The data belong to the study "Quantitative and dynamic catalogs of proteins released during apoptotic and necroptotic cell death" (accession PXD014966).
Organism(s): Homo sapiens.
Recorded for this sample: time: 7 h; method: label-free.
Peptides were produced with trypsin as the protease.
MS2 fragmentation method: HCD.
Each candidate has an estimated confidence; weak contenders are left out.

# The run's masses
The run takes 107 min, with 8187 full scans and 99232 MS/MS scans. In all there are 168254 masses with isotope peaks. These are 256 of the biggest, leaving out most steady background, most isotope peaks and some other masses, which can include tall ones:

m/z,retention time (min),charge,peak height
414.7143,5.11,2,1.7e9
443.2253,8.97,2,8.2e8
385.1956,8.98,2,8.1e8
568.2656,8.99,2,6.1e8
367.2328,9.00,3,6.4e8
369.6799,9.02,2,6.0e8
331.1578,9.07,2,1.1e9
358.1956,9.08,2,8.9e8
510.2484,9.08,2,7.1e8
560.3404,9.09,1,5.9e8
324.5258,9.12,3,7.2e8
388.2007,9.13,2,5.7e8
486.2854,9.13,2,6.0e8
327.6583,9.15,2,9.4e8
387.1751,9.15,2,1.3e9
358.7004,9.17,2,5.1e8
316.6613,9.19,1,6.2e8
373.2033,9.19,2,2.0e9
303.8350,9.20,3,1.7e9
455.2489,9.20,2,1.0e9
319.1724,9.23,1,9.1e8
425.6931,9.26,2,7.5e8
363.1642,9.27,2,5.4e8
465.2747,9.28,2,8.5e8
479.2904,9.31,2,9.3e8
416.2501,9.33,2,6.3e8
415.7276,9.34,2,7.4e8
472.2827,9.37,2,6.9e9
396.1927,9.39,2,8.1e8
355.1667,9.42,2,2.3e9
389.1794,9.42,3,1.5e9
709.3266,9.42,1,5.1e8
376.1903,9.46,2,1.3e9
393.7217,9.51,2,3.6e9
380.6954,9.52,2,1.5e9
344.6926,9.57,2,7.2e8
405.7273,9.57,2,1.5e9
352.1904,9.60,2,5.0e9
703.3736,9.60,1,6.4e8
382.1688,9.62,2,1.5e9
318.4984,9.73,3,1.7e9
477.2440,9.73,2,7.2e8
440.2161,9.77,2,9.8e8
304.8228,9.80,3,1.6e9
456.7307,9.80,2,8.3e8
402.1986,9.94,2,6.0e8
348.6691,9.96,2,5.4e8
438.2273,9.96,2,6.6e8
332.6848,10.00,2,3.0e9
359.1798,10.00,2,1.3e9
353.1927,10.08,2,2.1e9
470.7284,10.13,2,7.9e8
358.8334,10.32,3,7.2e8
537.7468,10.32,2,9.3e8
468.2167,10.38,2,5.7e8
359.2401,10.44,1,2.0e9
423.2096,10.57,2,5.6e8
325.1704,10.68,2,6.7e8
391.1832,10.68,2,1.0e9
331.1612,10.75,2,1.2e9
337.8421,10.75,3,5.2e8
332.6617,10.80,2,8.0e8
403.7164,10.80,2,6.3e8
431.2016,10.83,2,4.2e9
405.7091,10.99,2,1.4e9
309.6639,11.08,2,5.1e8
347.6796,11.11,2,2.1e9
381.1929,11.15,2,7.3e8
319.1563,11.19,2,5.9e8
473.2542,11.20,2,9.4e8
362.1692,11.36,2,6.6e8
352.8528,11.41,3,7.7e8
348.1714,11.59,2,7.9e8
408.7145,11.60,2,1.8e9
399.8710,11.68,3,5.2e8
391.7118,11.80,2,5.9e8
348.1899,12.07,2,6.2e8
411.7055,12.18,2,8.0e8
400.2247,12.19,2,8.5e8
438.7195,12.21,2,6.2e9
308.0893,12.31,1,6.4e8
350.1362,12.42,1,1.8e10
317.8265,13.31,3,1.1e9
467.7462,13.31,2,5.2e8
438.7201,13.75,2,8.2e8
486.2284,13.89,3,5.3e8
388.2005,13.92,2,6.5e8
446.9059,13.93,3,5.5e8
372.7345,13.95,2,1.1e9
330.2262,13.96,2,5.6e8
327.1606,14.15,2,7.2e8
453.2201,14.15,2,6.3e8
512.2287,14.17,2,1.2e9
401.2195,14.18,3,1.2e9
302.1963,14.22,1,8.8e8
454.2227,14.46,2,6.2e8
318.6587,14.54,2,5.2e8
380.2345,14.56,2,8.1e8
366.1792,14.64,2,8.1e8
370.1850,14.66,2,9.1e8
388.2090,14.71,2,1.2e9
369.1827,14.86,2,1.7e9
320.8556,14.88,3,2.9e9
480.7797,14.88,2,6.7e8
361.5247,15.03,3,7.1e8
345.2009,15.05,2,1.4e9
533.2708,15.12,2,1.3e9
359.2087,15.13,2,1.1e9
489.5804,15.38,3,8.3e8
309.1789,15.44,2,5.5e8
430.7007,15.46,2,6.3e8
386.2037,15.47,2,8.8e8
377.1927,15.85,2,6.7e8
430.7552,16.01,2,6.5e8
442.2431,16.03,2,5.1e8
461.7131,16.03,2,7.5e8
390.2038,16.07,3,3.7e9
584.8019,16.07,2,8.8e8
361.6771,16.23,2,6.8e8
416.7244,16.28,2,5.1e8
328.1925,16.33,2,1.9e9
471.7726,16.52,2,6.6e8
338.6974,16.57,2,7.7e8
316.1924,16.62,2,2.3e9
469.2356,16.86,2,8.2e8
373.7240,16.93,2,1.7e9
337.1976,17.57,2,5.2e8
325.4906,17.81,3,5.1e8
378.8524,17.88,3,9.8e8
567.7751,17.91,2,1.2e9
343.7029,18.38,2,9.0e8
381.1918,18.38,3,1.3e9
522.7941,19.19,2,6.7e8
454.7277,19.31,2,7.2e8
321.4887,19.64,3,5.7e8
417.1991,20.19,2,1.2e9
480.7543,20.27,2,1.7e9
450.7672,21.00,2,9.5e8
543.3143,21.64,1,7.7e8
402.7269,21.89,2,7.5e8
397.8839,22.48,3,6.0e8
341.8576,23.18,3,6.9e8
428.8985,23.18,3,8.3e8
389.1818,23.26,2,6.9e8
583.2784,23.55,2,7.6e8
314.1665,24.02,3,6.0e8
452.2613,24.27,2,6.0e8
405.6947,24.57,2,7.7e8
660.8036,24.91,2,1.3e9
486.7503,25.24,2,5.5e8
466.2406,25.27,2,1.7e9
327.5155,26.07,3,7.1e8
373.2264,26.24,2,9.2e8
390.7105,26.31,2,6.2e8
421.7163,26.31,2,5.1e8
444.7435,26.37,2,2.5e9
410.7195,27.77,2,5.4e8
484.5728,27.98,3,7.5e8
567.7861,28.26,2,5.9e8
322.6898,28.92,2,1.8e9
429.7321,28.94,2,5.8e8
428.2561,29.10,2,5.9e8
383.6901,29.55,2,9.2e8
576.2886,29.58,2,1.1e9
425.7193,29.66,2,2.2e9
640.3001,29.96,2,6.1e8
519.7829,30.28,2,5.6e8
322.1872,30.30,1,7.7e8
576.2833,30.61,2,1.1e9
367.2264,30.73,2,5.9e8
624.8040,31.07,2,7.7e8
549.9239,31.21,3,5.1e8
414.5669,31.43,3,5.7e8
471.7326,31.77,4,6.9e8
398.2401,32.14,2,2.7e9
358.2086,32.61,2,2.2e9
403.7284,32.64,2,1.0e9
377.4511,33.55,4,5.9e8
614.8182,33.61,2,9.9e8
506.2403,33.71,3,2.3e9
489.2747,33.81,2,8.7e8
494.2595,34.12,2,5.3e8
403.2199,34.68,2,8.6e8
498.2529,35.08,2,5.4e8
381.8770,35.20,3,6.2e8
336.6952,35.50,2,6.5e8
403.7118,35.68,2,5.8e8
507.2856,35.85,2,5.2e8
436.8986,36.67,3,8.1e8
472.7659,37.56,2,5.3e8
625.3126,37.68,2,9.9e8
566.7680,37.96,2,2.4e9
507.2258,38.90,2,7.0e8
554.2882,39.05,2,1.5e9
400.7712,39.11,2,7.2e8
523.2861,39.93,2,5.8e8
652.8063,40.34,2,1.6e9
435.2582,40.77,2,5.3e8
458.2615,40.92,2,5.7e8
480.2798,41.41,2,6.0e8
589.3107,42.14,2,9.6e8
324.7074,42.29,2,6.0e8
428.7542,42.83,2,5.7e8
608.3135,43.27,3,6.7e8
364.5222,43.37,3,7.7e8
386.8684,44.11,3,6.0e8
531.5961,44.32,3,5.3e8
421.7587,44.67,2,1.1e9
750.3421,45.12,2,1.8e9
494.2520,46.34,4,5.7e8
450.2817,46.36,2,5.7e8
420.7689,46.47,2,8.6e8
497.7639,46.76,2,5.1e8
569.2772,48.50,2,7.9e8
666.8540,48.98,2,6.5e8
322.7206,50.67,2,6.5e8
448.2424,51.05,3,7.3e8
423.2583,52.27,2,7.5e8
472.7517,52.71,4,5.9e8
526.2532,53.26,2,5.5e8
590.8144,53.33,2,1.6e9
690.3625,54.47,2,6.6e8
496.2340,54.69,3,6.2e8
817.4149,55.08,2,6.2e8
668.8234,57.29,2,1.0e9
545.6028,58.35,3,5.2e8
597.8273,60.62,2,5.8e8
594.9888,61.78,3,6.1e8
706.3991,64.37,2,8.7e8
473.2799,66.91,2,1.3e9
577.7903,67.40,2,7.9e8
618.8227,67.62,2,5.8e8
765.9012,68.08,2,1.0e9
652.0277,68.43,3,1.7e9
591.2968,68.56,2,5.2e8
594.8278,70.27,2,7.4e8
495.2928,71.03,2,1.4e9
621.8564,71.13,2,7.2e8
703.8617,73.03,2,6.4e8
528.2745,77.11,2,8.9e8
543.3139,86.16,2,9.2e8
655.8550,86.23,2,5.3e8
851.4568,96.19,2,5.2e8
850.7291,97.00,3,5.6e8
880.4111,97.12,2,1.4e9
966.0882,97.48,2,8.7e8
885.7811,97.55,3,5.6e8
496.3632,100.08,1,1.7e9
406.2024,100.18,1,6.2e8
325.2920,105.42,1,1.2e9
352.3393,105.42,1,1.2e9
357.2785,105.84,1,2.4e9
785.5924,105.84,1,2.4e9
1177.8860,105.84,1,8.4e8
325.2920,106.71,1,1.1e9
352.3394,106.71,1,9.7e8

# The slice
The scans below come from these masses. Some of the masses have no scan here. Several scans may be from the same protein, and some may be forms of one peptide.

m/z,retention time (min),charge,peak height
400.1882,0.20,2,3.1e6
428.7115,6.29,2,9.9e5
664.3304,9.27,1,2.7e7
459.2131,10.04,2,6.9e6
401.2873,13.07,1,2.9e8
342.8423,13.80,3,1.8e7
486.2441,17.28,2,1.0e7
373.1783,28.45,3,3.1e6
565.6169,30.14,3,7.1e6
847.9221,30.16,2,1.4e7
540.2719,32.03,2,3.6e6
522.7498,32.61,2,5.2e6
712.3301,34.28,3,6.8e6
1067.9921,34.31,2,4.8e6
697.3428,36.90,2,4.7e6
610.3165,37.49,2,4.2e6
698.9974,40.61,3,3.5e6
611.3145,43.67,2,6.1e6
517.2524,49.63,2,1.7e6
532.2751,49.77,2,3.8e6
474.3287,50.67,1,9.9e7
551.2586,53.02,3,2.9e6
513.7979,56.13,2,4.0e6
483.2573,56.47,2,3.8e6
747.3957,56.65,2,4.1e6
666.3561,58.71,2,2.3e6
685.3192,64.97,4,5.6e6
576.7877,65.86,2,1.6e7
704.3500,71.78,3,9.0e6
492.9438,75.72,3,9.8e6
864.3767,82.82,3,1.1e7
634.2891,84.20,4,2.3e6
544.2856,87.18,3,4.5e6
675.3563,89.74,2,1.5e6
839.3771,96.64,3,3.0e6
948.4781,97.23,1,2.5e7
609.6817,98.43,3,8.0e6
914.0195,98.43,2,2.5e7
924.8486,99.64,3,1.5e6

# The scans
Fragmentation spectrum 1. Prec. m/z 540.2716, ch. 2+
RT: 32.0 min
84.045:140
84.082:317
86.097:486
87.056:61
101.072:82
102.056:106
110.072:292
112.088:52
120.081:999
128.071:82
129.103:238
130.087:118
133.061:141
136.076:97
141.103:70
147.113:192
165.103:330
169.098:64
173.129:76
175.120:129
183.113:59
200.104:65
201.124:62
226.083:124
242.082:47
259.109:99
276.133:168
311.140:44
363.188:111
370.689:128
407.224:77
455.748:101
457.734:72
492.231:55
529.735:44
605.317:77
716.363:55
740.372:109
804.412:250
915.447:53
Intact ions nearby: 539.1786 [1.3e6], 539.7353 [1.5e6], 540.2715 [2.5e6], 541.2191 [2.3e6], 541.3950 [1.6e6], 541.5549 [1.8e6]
First choice: FQAQLESEK
How sure: very high
Runners-up: n/a
Identified fragments: 147.113 y(1); 363.188 y(3); 492.231 y(4); 605.317 y(5); 804.412 y(7); 276.133 b(2); 129.103 y(1)-H2O; 130.087 y(1)-NH3; 915.447 y(8)-NH3; 457.734 y(8)-H2O++; 259.109 b(2)-NH3; 200.104 int(QA); 84.045 imm E-H2O; 84.082 imm K-NH3; 86.097 imm L/I; 101.072 imm Q; 102.056 imm E; 120.081 imm F

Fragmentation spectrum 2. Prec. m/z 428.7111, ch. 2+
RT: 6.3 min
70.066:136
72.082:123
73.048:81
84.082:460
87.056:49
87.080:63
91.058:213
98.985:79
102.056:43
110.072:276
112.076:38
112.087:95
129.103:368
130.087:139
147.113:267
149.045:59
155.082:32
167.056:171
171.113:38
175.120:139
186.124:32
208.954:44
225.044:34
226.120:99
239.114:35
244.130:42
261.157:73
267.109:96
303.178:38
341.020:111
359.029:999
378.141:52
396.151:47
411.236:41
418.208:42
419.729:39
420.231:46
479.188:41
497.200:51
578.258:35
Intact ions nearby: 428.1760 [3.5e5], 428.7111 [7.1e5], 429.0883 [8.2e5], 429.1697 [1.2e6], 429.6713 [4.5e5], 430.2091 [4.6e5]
First choice: HEETVNK
How sure: very high
Runners-up: n/a
Identified fragments: 147.113 y(1); 261.157 y(2); 267.109 b(2); 396.151 b(3); 497.200 b(4); 129.103 y(1)-H2O; 130.087 y(1)-NH3; 244.130 y(2)-NH3; 378.141 b(3)-H2O; 479.188 b(4)-H2O; 578.258 b(5)-H2O; 239.114 a(2); 72.082 imm V; 84.082 imm K-NH3; 87.056 imm N; 102.056 imm E; 110.072 imm H

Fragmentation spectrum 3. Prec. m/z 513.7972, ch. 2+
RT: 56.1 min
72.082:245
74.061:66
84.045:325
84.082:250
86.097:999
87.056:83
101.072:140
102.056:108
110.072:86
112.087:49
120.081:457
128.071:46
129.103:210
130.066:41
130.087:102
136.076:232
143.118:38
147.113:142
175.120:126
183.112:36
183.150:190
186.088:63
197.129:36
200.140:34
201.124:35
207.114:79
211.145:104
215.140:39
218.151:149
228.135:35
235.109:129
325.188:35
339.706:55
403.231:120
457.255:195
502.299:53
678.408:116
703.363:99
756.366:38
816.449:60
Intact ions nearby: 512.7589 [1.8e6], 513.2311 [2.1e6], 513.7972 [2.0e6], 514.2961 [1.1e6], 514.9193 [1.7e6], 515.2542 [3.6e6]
First choice: LPLNIEEAK
How sure: very high
Runners-up: n/a
Identified fragments: 147.113 y(1); 218.151 y(2); 703.363 y(6); 816.449 y(7); 457.255 y(8)++; 211.145 b(2); 129.103 y(1)-H2O; 130.087 y(1)-NH3; 200.140 y(2)-H2O; 201.124 y(2)-NH3; 183.150 a(2); 325.188 int(PLN); 84.045 imm E-H2O; 84.082 imm K-NH3; 86.097 imm L/I; 87.056 imm N; 102.056 imm E

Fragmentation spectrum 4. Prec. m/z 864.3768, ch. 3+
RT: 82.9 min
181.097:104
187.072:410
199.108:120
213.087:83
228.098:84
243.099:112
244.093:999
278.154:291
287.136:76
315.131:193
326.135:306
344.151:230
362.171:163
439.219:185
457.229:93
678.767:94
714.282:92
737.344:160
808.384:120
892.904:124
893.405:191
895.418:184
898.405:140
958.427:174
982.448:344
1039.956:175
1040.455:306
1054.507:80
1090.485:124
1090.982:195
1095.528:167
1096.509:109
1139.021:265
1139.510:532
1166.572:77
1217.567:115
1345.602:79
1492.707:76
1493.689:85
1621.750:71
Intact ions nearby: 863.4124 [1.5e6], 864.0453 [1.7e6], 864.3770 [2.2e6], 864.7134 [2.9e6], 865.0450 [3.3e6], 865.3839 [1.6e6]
First choice: DAGAPTYMYEFQYRPSFSSDMK
How sure: very high
Runners-up: n/a
Identified fragments: 278.154 y(2); 898.405 y(8); 1054.507 y(9); 1217.567 y(10); 1492.707 y(12); 1621.750 y(13); 892.904 y(14)++; 958.427 y(15)++; 1039.956 y(16)++; 1090.485 y(17)++; 187.072 b(2); 244.093 b(3); 315.131 b(4); 1090.982 b(19)-H2O++; 287.136 a(4); 181.097 int(PT-H2O); 199.108 int(PT); 362.171 int(PTY); 893.405 y(14)++ 13C; 1040.455 y(16)++ 13C

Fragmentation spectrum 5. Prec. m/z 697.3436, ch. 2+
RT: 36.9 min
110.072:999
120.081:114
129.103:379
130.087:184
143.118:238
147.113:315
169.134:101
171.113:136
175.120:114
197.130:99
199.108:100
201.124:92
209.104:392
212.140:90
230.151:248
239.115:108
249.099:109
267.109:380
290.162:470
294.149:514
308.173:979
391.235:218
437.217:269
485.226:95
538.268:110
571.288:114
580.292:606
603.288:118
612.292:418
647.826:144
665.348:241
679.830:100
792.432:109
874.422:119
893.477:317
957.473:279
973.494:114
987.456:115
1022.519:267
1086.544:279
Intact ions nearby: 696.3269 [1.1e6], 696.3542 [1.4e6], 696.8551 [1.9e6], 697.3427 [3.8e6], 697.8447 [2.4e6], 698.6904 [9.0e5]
First choice: unknown

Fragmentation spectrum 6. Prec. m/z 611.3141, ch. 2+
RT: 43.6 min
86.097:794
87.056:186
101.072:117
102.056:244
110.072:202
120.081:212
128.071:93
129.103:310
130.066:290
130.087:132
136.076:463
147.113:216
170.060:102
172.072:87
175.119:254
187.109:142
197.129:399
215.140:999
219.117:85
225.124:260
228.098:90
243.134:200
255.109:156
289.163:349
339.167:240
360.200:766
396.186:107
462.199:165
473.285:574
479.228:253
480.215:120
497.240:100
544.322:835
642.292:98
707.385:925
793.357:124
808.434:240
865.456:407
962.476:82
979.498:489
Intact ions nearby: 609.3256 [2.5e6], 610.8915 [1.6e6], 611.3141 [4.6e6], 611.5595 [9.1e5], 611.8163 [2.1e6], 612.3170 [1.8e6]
First choice: ELNGTYAIAGGR
How sure: very high
Runners-up: n/a
Identified fragments: 175.119 y(1); 289.163 y(3); 360.200 y(4); 473.285 y(5); 544.322 y(6); 707.385 y(7); 808.434 y(8); 865.456 y(9); 979.498 y(10); 243.134 b(2); 962.476 y(10)-NH3; 225.124 b(2)-H2O; 339.167 b(3)-H2O; 396.186 b(4)-H2O; 497.240 b(5)-H2O; 102.056 a(1); 215.140 a(2); 172.072 int(NG); 86.097 imm L/I; 87.056 imm N; 136.076 imm Y

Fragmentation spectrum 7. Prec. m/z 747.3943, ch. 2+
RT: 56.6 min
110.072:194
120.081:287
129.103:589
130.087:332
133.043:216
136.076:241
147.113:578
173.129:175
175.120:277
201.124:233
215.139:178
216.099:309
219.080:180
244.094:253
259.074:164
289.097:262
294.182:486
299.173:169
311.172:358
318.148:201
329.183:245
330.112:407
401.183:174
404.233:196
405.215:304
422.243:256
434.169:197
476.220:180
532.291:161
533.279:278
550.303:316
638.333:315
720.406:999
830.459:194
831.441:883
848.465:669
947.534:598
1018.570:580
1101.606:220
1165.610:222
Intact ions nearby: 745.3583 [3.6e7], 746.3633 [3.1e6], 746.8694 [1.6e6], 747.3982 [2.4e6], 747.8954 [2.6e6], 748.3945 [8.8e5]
First choice: LSQM[Oxidation]AVQGLQQFK
How sure: very high
Runners-up: n/a
Identified fragments: 147.113 y(1); 294.182 y(2); 422.243 y(3); 550.303 y(4); 720.406 y(6); 848.465 y(7); 947.534 y(8); 1018.570 y(9); 1165.610 y(10); 201.124 b(2); 329.183 b(3); 476.220 b(4); 129.103 y(1)-H2O; 130.087 y(1)-NH3; 404.233 y(3)-H2O; 405.215 y(3)-NH3; 532.291 y(4)-H2O; 533.279 y(4)-NH3; 831.441 y(7)-NH3; 1101.606 y(10)-CH4SO; 311.172 b(3)-H2O; 173.129 a(2); 216.099 int(SQ); 219.080 int(M[Oxidation]A); 299.173 int(AVQ); 318.148 int(M[Oxidation]AV); 434.169 int(SQM[Oxidation]A); 120.081 imm F

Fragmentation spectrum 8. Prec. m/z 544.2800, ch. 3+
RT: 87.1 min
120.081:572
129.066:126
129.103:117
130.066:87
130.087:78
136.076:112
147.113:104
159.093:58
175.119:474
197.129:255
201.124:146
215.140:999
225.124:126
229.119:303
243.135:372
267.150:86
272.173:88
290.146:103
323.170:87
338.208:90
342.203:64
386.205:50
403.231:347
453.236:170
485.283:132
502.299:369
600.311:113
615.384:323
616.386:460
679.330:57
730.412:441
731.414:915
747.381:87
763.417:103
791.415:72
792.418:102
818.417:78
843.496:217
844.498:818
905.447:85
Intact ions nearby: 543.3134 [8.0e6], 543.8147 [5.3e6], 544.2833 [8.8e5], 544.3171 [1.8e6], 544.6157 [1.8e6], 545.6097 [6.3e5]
First choice: FTPPQPAEPWSFVK
How sure: low
Runners-up: n/a
Identified fragments: 147.113 y(1); 197.129 y(3)++; 763.417 y(6); 129.103 y(1)-H2O; 130.087 y(1)-NH3; 120.081 imm F; 159.093 imm W
Likely co-fragmented peptide: EIIDLVLDR (2+), giving 175.119 y(1); 243.135 b(2); 290.146 y(2); 403.231 y(3); 502.299 y(4); 615.384 y(5); 730.412 y(6); 843.496 y(7)

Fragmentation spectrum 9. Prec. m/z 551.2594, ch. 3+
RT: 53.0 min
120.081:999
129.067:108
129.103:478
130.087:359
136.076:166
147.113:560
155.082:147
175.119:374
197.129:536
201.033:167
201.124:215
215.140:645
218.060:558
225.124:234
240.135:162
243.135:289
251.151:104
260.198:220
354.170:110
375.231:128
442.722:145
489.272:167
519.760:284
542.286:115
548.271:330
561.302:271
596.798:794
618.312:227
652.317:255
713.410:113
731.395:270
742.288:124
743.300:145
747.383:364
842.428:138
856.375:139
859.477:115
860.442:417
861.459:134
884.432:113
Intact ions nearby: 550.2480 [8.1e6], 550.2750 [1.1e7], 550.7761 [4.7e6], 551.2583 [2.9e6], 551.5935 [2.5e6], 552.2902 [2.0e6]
First choice: GC[Carbamidomethyl]IEPGPGHWGELSR
How sure: very high
Runners-up: n/a
Identified fragments: 175.119 y(1); 375.231 y(3); 561.302 y(5); 747.383 y(6); 884.432 y(7); 442.722 y(7)++; 519.760 y(9)++; 548.271 y(10)++; 596.798 y(11)++; 218.060 b(2); 652.317 y(12)-H2O++

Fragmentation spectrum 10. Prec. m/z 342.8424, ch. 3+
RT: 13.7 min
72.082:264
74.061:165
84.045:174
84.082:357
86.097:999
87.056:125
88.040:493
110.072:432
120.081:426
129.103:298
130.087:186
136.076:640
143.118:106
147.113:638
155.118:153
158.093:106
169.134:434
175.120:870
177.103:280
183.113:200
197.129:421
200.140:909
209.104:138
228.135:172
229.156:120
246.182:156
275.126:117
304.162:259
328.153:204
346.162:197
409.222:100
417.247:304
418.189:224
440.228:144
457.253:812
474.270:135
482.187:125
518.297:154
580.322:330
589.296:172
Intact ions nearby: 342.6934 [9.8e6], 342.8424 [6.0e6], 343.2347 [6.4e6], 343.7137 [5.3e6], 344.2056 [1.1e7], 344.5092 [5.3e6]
First choice: AHHYTIER
How sure: very high
Runners-up: n/a
Identified fragments: 175.120 y(1); 304.162 y(2); 417.247 y(3); 518.297 y(4); 209.104 b(2); 346.162 b(3); 158.093 y(1)-NH3; 328.153 b(3)-H2O; 74.061 imm T; 84.045 imm E-H2O; 86.097 imm L/I; 110.072 imm H; 136.076 imm Y

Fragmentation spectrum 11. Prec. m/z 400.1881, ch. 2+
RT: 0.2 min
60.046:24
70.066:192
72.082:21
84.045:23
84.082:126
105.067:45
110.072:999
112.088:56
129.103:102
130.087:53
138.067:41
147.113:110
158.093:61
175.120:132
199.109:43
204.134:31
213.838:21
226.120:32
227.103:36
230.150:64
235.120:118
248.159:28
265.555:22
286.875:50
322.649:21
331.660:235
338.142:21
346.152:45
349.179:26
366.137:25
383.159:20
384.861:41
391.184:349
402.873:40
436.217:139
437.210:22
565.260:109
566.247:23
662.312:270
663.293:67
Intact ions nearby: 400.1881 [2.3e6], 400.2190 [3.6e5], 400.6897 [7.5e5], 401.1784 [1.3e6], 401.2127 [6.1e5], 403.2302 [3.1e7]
First choice: HPESSSR
How sure: very high
Runners-up: n/a
Identified fragments: 175.120 y(1); 436.217 y(4); 565.260 y(5); 662.312 y(6); 331.660 y(6)++; 235.120 b(2); 158.093 y(1)-NH3; 346.152 b(3)-H2O; 391.184 parent-H2O++; 199.109 int(PE-CO); 227.103 int(PE); 60.046 imm S; 70.066 imm P; 84.045 imm E-H2O; 110.072 imm H; 112.088 imm R-NH3

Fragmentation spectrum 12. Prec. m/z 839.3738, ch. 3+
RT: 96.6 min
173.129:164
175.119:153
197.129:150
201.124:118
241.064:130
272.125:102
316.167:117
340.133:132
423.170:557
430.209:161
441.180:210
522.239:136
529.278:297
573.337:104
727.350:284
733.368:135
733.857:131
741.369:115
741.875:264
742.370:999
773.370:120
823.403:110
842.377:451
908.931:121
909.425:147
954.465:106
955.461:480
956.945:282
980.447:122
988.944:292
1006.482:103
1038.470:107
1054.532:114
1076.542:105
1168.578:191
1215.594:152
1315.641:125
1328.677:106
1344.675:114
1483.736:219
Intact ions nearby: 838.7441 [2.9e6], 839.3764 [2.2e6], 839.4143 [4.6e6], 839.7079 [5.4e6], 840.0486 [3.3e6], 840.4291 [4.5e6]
First choice: C[Pyro-carbamidomethyl]PVTVC[Carbamidomethyl]GDVHGQFHDLM[Oxidation]ELFR
How sure: low
Runners-up: n/a
Identified fragments: 175.119 y(1); 773.370 y(12)++; 908.931 y(15)++; 988.944 y(16)++; 1038.470 y(17)++; 241.064 b(2); 340.133 b(3); 441.180 b(4); 1344.675 y(11)-CH4SO; 741.369 y(12)-CH4SO++; 956.945 y(16)-CH4SO++; 1006.482 y(17)-CH4SO++; 423.170 b(4)-H2O; 522.239 b(5)-H2O; 272.125 int(GDV); 909.425 y(15)++ 13C

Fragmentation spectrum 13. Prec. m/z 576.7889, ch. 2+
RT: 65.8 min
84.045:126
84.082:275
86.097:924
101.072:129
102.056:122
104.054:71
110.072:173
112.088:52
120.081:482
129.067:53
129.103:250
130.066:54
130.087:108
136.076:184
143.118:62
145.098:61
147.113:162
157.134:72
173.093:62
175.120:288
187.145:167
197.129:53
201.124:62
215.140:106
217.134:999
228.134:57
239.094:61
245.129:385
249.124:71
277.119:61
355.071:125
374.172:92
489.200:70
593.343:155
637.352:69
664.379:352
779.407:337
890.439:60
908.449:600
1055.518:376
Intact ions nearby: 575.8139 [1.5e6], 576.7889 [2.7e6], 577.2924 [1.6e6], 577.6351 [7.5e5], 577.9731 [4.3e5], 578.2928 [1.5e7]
First choice: PFEDASFALR
How sure: very high
Runners-up: n/a
Identified fragments: 175.120 y(1); 593.343 y(5); 664.379 y(6); 779.407 y(7); 908.449 y(8); 1055.518 y(9); 245.129 b(2); 374.172 b(3); 489.200 b(4); 890.439 y(8)-H2O; 217.134 a(2); 249.124 int(FE-CO); 277.119 int(FE); 84.045 imm E-H2O; 86.097 imm L/I; 102.056 imm E; 112.088 imm R-NH3; 120.081 imm F

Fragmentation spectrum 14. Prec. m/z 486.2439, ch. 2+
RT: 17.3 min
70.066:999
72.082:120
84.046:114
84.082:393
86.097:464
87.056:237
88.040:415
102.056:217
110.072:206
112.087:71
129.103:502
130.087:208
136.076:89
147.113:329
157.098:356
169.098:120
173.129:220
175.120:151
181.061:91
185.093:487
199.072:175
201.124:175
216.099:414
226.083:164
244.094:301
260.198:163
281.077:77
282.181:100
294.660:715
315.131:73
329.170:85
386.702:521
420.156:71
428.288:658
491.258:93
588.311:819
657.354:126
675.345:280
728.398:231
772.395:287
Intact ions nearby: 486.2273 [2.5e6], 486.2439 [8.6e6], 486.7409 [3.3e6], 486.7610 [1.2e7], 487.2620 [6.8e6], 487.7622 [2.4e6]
First choice: NEANDPALK
How sure: very high
Runners-up: n/a
Identified fragments: 147.113 y(1); 260.198 y(2); 428.288 y(4); 657.354 y(6); 728.398 y(7); 244.094 b(2); 315.131 b(3); 129.103 y(1)-H2O; 130.087 y(1)-NH3; 226.083 b(2)-H2O; 87.056 a(1); 216.099 a(2); 282.181 int(PAL); 70.066 imm P; 84.046 imm E-H2O; 84.082 imm K-NH3; 86.097 imm L/I; 88.040 imm D; 102.056 imm E
Likely co-fragmented peptide: LSPSPTSQR (2+), giving 175.120 y(1); 201.124 b(2); 491.258 y(4); 588.311 y(5); 675.345 y(6); 772.395 y(7)

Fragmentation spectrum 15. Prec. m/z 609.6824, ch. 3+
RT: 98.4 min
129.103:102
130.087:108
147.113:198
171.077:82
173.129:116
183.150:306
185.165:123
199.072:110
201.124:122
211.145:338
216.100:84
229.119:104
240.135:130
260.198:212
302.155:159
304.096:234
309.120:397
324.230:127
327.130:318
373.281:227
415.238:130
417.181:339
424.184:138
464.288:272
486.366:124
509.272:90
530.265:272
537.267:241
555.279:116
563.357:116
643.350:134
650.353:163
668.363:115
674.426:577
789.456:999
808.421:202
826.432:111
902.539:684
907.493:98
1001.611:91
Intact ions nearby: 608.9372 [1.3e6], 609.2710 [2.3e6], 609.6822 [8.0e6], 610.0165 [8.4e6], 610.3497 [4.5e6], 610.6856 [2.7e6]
First choice: ESQPLLGTVIDGMLLLK
How sure: very high
Runners-up: n/a
Identified fragments: 147.113 y(1); 260.198 y(2); 373.281 y(3); 486.366 y(4); 674.426 y(6); 789.456 y(7); 902.539 y(8); 1001.611 y(9); 555.279 b(5); 668.363 b(6); 826.432 b(8); 129.103 y(1)-H2O; 130.087 y(1)-NH3; 199.072 b(2)-H2O; 327.130 b(3)-H2O; 424.184 b(4)-H2O; 537.267 b(5)-H2O; 650.353 b(6)-H2O; 808.421 b(8)-H2O; 907.493 b(9)-H2O; 173.129 int(TV-CO); 183.150 int(PL-CO); 201.124 int(TV); 211.145 int(PL); 216.100 int(SQ); 229.119 int(ID); 302.155 int(GML); 304.096 int(DGM); 324.230 int(PLL); 415.238 int(GMLL); 417.181 int(IDGM)

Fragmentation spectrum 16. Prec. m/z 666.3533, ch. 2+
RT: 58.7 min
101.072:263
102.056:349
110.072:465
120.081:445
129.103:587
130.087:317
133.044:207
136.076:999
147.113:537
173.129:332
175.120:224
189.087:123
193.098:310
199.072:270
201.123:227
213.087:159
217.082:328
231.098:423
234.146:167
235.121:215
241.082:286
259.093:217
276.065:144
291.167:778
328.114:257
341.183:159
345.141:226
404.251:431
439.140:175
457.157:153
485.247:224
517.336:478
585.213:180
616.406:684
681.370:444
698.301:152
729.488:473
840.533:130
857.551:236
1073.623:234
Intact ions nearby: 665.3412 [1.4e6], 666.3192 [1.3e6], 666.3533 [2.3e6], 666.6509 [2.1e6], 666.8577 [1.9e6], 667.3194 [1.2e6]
First choice: EESEQIVLIGSK
How sure: very high
Runners-up: n/a
Identified fragments: 147.113 y(1); 234.146 y(2); 291.167 y(3); 404.251 y(4); 517.336 y(5); 616.406 y(6); 729.488 y(7); 857.551 y(8); 1073.623 y(10); 259.093 b(2); 129.103 y(1)-H2O; 130.087 y(1)-NH3; 241.082 b(2)-H2O; 328.114 b(3)-H2O; 457.157 b(4)-H2O; 585.213 b(5)-H2O; 698.301 b(6)-H2O; 102.056 a(1); 231.098 a(2); 189.087 int(ES-CO); 199.072 int(ES-H2O); 217.082 int(ES); 345.141 int(SEQ); 101.072 imm Q

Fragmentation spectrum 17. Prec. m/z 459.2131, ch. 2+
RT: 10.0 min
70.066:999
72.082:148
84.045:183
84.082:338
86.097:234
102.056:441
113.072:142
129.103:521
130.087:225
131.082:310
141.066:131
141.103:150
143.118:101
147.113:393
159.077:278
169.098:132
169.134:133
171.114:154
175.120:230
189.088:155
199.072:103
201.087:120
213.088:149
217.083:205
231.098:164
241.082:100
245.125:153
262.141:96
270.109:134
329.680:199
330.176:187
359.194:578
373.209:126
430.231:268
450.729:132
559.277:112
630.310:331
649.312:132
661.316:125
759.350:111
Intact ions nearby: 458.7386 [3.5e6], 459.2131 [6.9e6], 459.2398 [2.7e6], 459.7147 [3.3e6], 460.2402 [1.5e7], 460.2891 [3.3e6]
First choice: ASEAEAPDK
How sure: very high
Runners-up: n/a
Identified fragments: 147.113 y(1); 262.141 y(2); 359.194 y(3); 430.231 y(4); 559.277 y(5); 630.310 y(6); 759.350 y(7); 159.077 b(2); 129.103 y(1)-H2O; 130.087 y(1)-NH3; 141.066 b(2)-H2O; 270.109 b(3)-H2O; 131.082 a(2); 141.103 int(AP-CO); 169.098 int(AP); 189.088 int(SE-CO); 199.072 int(SE-H2O); 201.087 int(EA); 213.088 int(PD); 217.083 int(SE); 70.066 imm P; 84.045 imm E-H2O; 84.082 imm K-NH3; 102.056 imm E

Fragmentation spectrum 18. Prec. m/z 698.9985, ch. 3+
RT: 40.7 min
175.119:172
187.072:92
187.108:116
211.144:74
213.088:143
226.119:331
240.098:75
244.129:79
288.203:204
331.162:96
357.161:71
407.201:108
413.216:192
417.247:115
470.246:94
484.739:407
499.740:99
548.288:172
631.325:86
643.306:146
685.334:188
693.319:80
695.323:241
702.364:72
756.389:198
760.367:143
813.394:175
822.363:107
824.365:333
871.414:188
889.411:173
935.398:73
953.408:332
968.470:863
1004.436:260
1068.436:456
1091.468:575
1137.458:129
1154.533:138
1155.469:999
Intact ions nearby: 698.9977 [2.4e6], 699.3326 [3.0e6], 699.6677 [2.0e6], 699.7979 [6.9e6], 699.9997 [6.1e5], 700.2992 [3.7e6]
First choice: LPVC[Carbamidomethyl]SQQQGEPDLTEHEK
How sure: very high
Runners-up: n/a
Identified fragments: 413.216 y(3); 643.306 y(5); 756.389 y(6); 871.414 y(7); 968.470 y(8); 484.739 y(8)++; 1154.533 y(10); 211.144 b(2); 470.246 b(4); 685.334 b(6); 813.394 b(7); 693.319 parent-NH3+++; 357.161 int(PVC[Carbamidomethyl])
Likely co-fragmented peptide: GSVSDEEM[Oxidation]MELR (2+), giving 175.119 y(1); 244.129 b(3); 288.203 y(2); 331.162 b(4); 417.247 y(3); 548.288 y(4); 695.323 y(5); 824.365 y(6); 953.408 y(7); 1068.436 y(8); 1155.469 y(9)

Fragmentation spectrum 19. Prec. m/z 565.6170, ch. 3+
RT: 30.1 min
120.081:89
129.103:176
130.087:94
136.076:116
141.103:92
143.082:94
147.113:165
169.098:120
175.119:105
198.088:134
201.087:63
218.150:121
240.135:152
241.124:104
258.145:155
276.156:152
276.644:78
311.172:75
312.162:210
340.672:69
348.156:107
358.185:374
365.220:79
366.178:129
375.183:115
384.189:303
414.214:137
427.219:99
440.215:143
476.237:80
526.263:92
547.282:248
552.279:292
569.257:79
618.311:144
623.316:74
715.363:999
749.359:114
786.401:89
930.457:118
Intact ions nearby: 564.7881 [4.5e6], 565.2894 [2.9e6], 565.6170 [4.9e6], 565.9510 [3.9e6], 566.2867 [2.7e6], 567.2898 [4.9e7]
First choice: AAPGSAAPAAGSAPAAAEEK
How sure: very high
Runners-up: n/a
Identified fragments: 147.113 y(1); 276.156 y(2); 476.237 y(4); 618.311 y(6); 715.363 y(7); 358.185 y(7)++; 786.401 y(8); 930.457 y(10); 143.082 b(2); 240.135 b(3); 384.189 b(5); 526.263 b(7); 623.316 b(8); 129.103 y(1)-H2O; 130.087 y(1)-NH3; 258.145 y(2)-H2O; 366.178 b(5)-H2O; 141.103 int(AP-CO); 169.098 int(AP); 201.087 int(AE); 311.172 int(AAPA); 440.215 int(PAAAE); 569.257 int(PAAAEE)

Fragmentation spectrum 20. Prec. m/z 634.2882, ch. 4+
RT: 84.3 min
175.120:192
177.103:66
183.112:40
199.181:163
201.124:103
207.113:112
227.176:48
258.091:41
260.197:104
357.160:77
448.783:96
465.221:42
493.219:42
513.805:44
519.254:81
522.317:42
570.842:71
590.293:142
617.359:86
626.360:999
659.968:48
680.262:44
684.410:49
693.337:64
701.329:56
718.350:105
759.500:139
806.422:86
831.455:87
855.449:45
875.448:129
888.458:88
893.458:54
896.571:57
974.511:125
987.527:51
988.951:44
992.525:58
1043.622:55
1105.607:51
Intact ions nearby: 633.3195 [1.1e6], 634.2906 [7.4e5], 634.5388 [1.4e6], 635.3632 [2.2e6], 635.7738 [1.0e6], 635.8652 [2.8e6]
First choice: no reliable match

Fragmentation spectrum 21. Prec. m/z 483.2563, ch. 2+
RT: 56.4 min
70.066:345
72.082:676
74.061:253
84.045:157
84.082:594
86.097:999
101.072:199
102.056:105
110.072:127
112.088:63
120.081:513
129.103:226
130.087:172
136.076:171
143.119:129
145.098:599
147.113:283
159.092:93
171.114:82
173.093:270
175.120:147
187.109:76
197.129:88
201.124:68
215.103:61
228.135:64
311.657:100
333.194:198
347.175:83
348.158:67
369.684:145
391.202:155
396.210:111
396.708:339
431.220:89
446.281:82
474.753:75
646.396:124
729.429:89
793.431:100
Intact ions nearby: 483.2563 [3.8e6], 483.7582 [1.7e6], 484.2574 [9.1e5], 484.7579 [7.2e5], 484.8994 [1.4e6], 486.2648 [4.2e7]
First choice: TAM[Oxidation]SLLWK
How sure: high
Runners-up: n/a
Identified fragments: 147.113 y(1); 333.194 y(2); 446.281 y(3); 646.396 y(5); 793.431 y(6); 173.093 b(2); 129.103 y(1)-H2O; 130.087 y(1)-NH3; 729.429 y(6)-CH4SO; 74.061 a(1); 145.098 a(2); 474.753 parent-NH3++; 348.158 int(M[Oxidation]SL); 84.082 imm K-NH3; 86.097 imm L/I; 159.092 imm W

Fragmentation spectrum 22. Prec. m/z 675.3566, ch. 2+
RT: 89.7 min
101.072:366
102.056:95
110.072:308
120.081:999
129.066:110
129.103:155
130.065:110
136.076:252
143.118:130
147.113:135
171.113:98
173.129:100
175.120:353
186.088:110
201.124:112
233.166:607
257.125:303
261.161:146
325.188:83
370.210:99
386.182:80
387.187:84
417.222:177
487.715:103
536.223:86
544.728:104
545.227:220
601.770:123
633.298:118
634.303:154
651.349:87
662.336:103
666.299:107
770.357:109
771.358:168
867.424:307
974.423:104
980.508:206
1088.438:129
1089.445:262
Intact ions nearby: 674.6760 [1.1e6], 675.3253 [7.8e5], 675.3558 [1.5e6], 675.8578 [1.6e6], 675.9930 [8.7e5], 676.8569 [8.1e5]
First choice: AGQLLSELFTN[Deamidated]R
How sure: high
Runners-up: n/a
Identified fragments: 175.120 y(1); 651.349 y(5); 867.424 y(7); 980.508 y(8); 129.066 b(2); 257.125 b(3); 370.210 b(4); 101.072 a(2); 102.056 imm E; 120.081 imm F

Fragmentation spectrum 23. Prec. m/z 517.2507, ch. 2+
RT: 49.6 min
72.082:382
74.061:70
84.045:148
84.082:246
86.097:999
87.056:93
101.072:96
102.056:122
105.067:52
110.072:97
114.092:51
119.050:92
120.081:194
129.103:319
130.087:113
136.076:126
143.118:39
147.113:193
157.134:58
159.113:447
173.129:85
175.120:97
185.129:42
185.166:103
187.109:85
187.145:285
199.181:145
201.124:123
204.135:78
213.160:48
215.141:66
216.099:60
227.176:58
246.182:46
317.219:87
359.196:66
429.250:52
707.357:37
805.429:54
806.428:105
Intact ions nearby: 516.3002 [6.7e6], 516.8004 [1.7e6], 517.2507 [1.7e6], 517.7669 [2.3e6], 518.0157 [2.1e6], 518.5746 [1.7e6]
First choice: unknown

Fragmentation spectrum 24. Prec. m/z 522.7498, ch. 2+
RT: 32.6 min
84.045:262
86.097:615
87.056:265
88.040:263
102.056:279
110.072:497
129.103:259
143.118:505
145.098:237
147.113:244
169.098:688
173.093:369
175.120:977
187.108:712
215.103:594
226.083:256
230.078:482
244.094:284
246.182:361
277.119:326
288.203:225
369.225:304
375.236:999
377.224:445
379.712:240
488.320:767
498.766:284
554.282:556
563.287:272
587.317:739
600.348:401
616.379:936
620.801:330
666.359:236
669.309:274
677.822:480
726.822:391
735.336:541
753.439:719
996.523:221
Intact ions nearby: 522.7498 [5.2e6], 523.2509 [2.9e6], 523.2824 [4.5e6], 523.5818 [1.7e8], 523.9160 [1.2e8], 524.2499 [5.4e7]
First choice: ENVDPDSLR
How sure: very high
Runners-up: n/a
Identified fragments: 175.120 y(1); 288.203 y(2); 375.236 y(3); 587.317 y(5); 244.094 b(2); 226.083 b(2)-H2O; 102.056 a(1); 84.045 imm E-H2O; 86.097 imm L/I; 87.056 imm N; 88.040 imm D

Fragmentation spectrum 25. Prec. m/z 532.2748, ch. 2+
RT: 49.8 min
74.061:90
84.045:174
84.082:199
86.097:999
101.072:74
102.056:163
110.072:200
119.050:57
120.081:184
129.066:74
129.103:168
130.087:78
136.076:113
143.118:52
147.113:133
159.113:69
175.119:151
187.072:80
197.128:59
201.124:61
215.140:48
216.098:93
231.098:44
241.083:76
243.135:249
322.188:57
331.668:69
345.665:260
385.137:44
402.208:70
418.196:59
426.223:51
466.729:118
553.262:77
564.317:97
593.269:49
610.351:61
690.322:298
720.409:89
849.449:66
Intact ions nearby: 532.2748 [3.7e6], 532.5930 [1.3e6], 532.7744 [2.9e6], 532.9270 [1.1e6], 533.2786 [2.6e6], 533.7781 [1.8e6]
First choice: PPQTEHIEL
How sure: high
Runners-up: n/a
Identified fragments: 553.262 b(5); 690.322 b(6); 345.665 b(6)++; 402.208 b(7)++; 466.729 b(8)++; 243.135 y(2)-H2O; 231.098 int(TE); 593.269 int(PQTEH); 74.061 imm T; 84.045 imm E-H2O; 86.097 imm L/I; 101.072 imm Q; 102.056 imm E; 110.072 imm H

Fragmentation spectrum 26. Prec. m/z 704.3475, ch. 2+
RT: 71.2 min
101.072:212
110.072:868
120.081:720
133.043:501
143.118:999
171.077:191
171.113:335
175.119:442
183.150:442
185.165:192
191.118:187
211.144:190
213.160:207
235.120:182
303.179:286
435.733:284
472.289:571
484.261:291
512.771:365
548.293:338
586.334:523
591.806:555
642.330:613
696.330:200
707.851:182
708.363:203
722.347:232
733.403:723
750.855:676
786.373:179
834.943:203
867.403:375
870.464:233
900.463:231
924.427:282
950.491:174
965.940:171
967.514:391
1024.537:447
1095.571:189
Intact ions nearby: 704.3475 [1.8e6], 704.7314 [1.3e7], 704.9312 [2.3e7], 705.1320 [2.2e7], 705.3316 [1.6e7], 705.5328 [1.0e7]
First choice: PLC[Carbamidomethyl]DLLTVM[Oxidation]DSK
How sure: very low
Runners-up: FSPDDKYSRHR, very low
More than one sequence is compatible with the scan.
Identified fragments for the leading candidate: 696.330 y(6); 211.144 b(2); 183.150 a(2); 133.043 imm C(cam)

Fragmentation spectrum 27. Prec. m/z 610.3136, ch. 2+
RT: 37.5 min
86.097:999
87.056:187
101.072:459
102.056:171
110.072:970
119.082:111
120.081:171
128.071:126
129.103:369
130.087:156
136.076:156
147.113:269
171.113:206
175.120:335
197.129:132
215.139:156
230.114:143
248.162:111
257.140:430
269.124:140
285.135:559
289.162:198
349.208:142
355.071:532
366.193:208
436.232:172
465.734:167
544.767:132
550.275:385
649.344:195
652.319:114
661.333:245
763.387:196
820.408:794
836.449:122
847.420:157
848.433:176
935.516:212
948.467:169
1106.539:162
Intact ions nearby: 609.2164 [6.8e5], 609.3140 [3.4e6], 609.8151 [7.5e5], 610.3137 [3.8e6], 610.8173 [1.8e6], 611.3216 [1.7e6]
First choice: IGTQGNVNFGGR
How sure: very high
Runners-up: n/a
Identified fragments: 175.120 y(1); 289.162 y(3); 436.232 y(4); 550.275 y(5); 649.344 y(6); 763.387 y(7); 820.408 y(8); 948.467 y(9); 1106.539 y(11); 171.113 b(2); 544.767 y(11)-H2O++; 86.097 imm L/I; 87.056 imm N; 101.072 imm Q; 120.081 imm F

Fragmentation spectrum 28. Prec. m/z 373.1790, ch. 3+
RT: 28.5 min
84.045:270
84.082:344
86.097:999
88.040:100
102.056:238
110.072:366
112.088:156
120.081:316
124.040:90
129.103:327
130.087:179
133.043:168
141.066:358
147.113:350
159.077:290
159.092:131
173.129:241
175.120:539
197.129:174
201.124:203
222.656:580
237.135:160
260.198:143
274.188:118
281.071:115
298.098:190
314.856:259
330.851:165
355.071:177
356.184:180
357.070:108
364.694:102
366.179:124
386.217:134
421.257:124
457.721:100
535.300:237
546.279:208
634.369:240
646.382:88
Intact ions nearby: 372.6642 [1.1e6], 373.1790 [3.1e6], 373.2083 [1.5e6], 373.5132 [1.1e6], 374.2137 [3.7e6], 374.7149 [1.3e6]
First choice: GEC[Carbamidomethyl]HVNFVR
How sure: very high
Runners-up: n/a
Identified fragments: 175.120 y(1); 274.188 y(2); 421.257 y(3); 535.300 y(4); 634.369 y(5); 386.217 y(6)++; 457.721 y(7)-NH3++; 159.077 a(2); 84.045 imm E-H2O; 102.056 imm E; 110.072 imm H; 112.088 imm R-NH3; 120.081 imm F; 133.043 imm C(cam)

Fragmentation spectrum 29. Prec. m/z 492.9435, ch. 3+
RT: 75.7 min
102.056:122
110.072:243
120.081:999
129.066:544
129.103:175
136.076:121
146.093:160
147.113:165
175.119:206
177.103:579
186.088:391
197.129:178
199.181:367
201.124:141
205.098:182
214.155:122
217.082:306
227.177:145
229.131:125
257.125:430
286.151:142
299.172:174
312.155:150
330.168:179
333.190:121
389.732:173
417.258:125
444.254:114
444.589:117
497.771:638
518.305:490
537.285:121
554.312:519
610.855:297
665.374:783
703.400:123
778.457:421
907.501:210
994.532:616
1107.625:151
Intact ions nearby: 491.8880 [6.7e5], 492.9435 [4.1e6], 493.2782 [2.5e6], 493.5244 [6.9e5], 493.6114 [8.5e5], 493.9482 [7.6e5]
Relative to scan 22, this peptide measures about 127.11 Da heavier. Recurring here: that scan's b(2) and b(3). Shifted by that mass: scan 22's y(5) to 778.457 (y(6) here), y(7) to 994.532 (y(8) here), y(8) to 1107.625 (y(9) here).
First choice: AGQLLSELFTNRK
How sure: moderate
Runners-up: AGQLISELFTNRK, very low
The sequence fits with Ile and with Leu.
Identified fragments for the leading candidate: 147.113 y(1); 417.258 y(3); 518.305 y(4); 665.374 y(5); 333.190 y(5)++; 778.457 y(6); 389.732 y(6)++; 907.501 y(7); 994.532 y(8); 497.771 y(8)++; 1107.625 y(9); 554.312 y(9)++; 610.855 y(10)++; 703.400 y(12)++; 129.066 b(2); 257.125 b(3); 129.103 y(1)-H2O; 229.131 a(3); 186.088 int(GQ); 199.181 int(LL-CO); 201.124 int(LS); 217.082 int(SE); 227.177 int(LL); 299.172 int(GQL); 312.155 int(LSE-H2O); 330.168 int(LSE); 102.056 imm E; 120.081 imm F

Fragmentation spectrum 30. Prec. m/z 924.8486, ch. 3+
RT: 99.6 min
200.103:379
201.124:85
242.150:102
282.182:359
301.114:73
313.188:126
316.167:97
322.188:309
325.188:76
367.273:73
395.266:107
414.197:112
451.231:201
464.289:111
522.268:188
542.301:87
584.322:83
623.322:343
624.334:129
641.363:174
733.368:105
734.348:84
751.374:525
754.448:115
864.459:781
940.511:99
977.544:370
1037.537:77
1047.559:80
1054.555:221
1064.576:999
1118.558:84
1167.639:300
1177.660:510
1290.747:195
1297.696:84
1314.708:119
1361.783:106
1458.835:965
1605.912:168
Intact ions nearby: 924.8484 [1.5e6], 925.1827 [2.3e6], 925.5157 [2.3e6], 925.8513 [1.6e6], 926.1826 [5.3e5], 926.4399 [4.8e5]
First choice: AQIQTVIDANIFPALISILQTAEFR
How sure: very high
Runners-up: n/a
Identified fragments: 322.188 y(2); 451.231 y(3); 522.268 y(4); 623.322 y(5); 751.374 y(6); 864.459 y(7); 977.544 y(8); 1064.576 y(9); 1177.660 y(10); 1290.747 y(11); 1361.783 y(12); 1458.835 y(13); 1605.912 y(14); 200.103 b(2); 313.188 b(3); 641.363 b(6); 754.448 b(7); 940.511 b(9); 1054.555 b(10); 1167.639 b(11); 1314.708 b(12); 733.368 y(6)-H2O; 734.348 y(6)-NH3; 1047.559 y(9)-NH3; 624.334 b(6)-NH3; 1037.537 b(10)-NH3; 201.124 int(TV); 242.150 int(QI); 282.182 int(PAL); 301.114 int(DAN); 316.167 int(FPA); 395.266 int(PALI); 414.197 int(IDAN)

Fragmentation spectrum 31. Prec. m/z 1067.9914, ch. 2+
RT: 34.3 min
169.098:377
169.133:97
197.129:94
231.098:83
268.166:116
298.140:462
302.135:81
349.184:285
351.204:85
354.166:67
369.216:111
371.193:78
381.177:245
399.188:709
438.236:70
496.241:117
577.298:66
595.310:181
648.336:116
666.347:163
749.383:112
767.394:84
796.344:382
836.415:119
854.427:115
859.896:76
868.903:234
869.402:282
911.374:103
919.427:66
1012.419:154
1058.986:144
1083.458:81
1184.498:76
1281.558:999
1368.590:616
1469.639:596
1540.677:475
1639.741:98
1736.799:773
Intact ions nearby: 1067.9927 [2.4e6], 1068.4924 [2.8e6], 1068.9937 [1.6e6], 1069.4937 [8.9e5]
First choice: PAETPVATSPTATDSTSGDSSR
How sure: very high
Runners-up: n/a
Identified fragments: 349.184 y(3); 796.344 y(8); 911.374 y(9); 1012.419 y(10); 1083.458 y(11); 1184.498 y(12); 1281.558 y(13); 1368.590 y(14); 1469.639 y(15); 1540.677 y(16); 1639.741 y(17); 1736.799 y(18); 868.903 y(18)++; 919.427 y(19)++; 169.098 b(2); 298.140 b(3); 399.188 b(4); 496.241 b(5); 595.310 b(6); 666.347 b(7); 767.394 b(8); 854.427 b(9); 859.896 y(18)-H2O++; 381.177 b(4)-H2O; 577.298 b(6)-H2O; 648.336 b(7)-H2O; 749.383 b(8)-H2O; 836.415 b(9)-H2O; 371.193 a(4); 1058.986 parent-H2O++; 169.133 int(PV-CO); 197.129 int(PV); 231.098 int(ET); 268.166 int(PVA); 302.135 int(AET); 369.216 int(TPVA); 869.402 y(18)++ 13C

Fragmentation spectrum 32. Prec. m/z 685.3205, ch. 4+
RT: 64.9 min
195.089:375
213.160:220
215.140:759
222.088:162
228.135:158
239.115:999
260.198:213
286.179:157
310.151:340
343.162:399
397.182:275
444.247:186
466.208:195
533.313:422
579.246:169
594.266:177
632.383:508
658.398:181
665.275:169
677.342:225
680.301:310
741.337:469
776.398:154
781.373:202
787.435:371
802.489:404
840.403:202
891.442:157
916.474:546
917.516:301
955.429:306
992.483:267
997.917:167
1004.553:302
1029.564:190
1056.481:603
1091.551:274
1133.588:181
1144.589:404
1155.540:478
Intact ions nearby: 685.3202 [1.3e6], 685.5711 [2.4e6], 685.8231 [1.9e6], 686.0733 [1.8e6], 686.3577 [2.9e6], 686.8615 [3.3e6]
First choice: THASPADLC[Carbamidomethyl]HYHSQESDGLVC[Carbamidomethyl]LLK
How sure: very high
Runners-up: n/a
Identified fragments: 260.198 y(2); 533.313 y(4); 632.383 y(5); 802.489 y(7); 917.516 y(8); 1004.553 y(9); 1133.588 y(10); 781.373 y(20)+++; 239.115 b(2); 310.151 b(3); 397.182 b(4); 680.301 b(7); 665.275 b(18)+++

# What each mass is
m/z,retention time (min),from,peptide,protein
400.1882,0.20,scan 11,HPESSSR,DDX42
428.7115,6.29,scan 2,HEETVNK,TMF1
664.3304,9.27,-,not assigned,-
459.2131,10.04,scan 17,ASEAEAPDK,CDKN2AIP
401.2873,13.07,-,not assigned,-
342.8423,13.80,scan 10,AHHYTIER,SYK
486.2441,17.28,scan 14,NEANDPALK,SYK
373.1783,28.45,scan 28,GEC[Carbamidomethyl]HVNFVR,MANBA
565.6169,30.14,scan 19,AAPGSAAPAAGSAPAAAEEK,RPLP2
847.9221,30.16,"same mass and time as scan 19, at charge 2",AAPGSAAPAAGSAPAAAEEK,RPLP2
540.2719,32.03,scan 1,FQAQLESEK,TMF1
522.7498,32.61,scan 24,ENVDPDSLR,SLFN11
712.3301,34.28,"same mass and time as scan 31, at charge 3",PAETPVATSPTATDSTSGDSSR,RAD23B
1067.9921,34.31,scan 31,PAETPVATSPTATDSTSGDSSR,RAD23B
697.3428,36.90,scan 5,not assigned,-
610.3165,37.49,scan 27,IGTQGNVNFGGR,SYK
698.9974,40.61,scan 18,LPVC[Carbamidomethyl]SQQQGEPDLTEHEK,CCDC97
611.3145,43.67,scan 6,ELNGTYAIAGGR,SYK
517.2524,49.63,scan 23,not assigned,-
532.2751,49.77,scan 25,PPQTEHIEL,CES1
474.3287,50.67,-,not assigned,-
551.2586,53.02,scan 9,GC[Carbamidomethyl]IEPGPGHWGELSR,CCDC97
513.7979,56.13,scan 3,LPLNIEEAK,APAF1
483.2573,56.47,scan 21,TAM[Oxidation]SLLWK,CES1
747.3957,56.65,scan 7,LSQM[Oxidation]AVQGLQQFK,SEC63
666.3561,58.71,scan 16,EESEQIVLIGSK,SYK
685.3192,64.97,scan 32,THASPADLC[Carbamidomethyl]HYHSQESDGLVC[Carbamidomethyl]LLK,SYK
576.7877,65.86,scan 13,PFEDASFALR,PIN1
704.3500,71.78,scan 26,PLC[Carbamidomethyl]DLLTVM[Oxidation]DSK (only a guess),"KPNA1 (or a close relative), if the peptide is right"
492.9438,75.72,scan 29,AGQLLSELFTNRK (I or L uncertain),CES1 (or a close relative)
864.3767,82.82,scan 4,DAGAPTYMYEFQYRPSFSSDMK,CES1
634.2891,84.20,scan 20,not assigned,-
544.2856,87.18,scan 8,FTPPQPAEPWSFVK (uncertain),"CES1, if the peptide is right"
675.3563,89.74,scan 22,AGQLLSELFTN[Deamidated]R,CES1 (or a close relative)
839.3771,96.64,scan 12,C[Pyro-carbamidomethyl]PVTVC[Carbamidomethyl]GDVHGQFHDLM[Oxidation]ELFR (only a guess),"PPP2CA (or a close relative), if the peptide is right"
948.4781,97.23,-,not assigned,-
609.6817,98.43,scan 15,ESQPLLGTVIDGMLLLK,CES1
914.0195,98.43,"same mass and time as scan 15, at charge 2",ESQPLLGTVIDGMLLLK,CES1
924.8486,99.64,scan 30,AQIQTVIDANIFPALISILQTAEFR,KPNA1

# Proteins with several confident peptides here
- Scans 1 and 2: 2 peptides of TATA element modulatory factor (TMF1, P82094). These scans cover residues 177-183 and 845-853 of its 1093 residues.
- Scans 4, 15, 21, 22, 25 and 29: 6 peptides of Liver carboxylesterase 1 (CES1, P23141). These scans cover residues 93-105, 314-330, 377-384, 439-460 and 559-567 of its 567 residues. 2 of the peptides could also come from a close relative. Scan 8 may belong here too.
- Scans 6, 10, 14, 16, 27 and 32: 6 peptides of Tyrosine-protein kinase SYK (SYK, P43405). These scans cover residues 61-104, 176-187, 262-273 and 406-414 of its 635 residues.
- Scans 9 and 18: 2 peptides of Coiled-coil domain-containing protein 97 (CCDC97, Q96F63). These scans cover residues 16-30 and 75-92 of its 343 residues.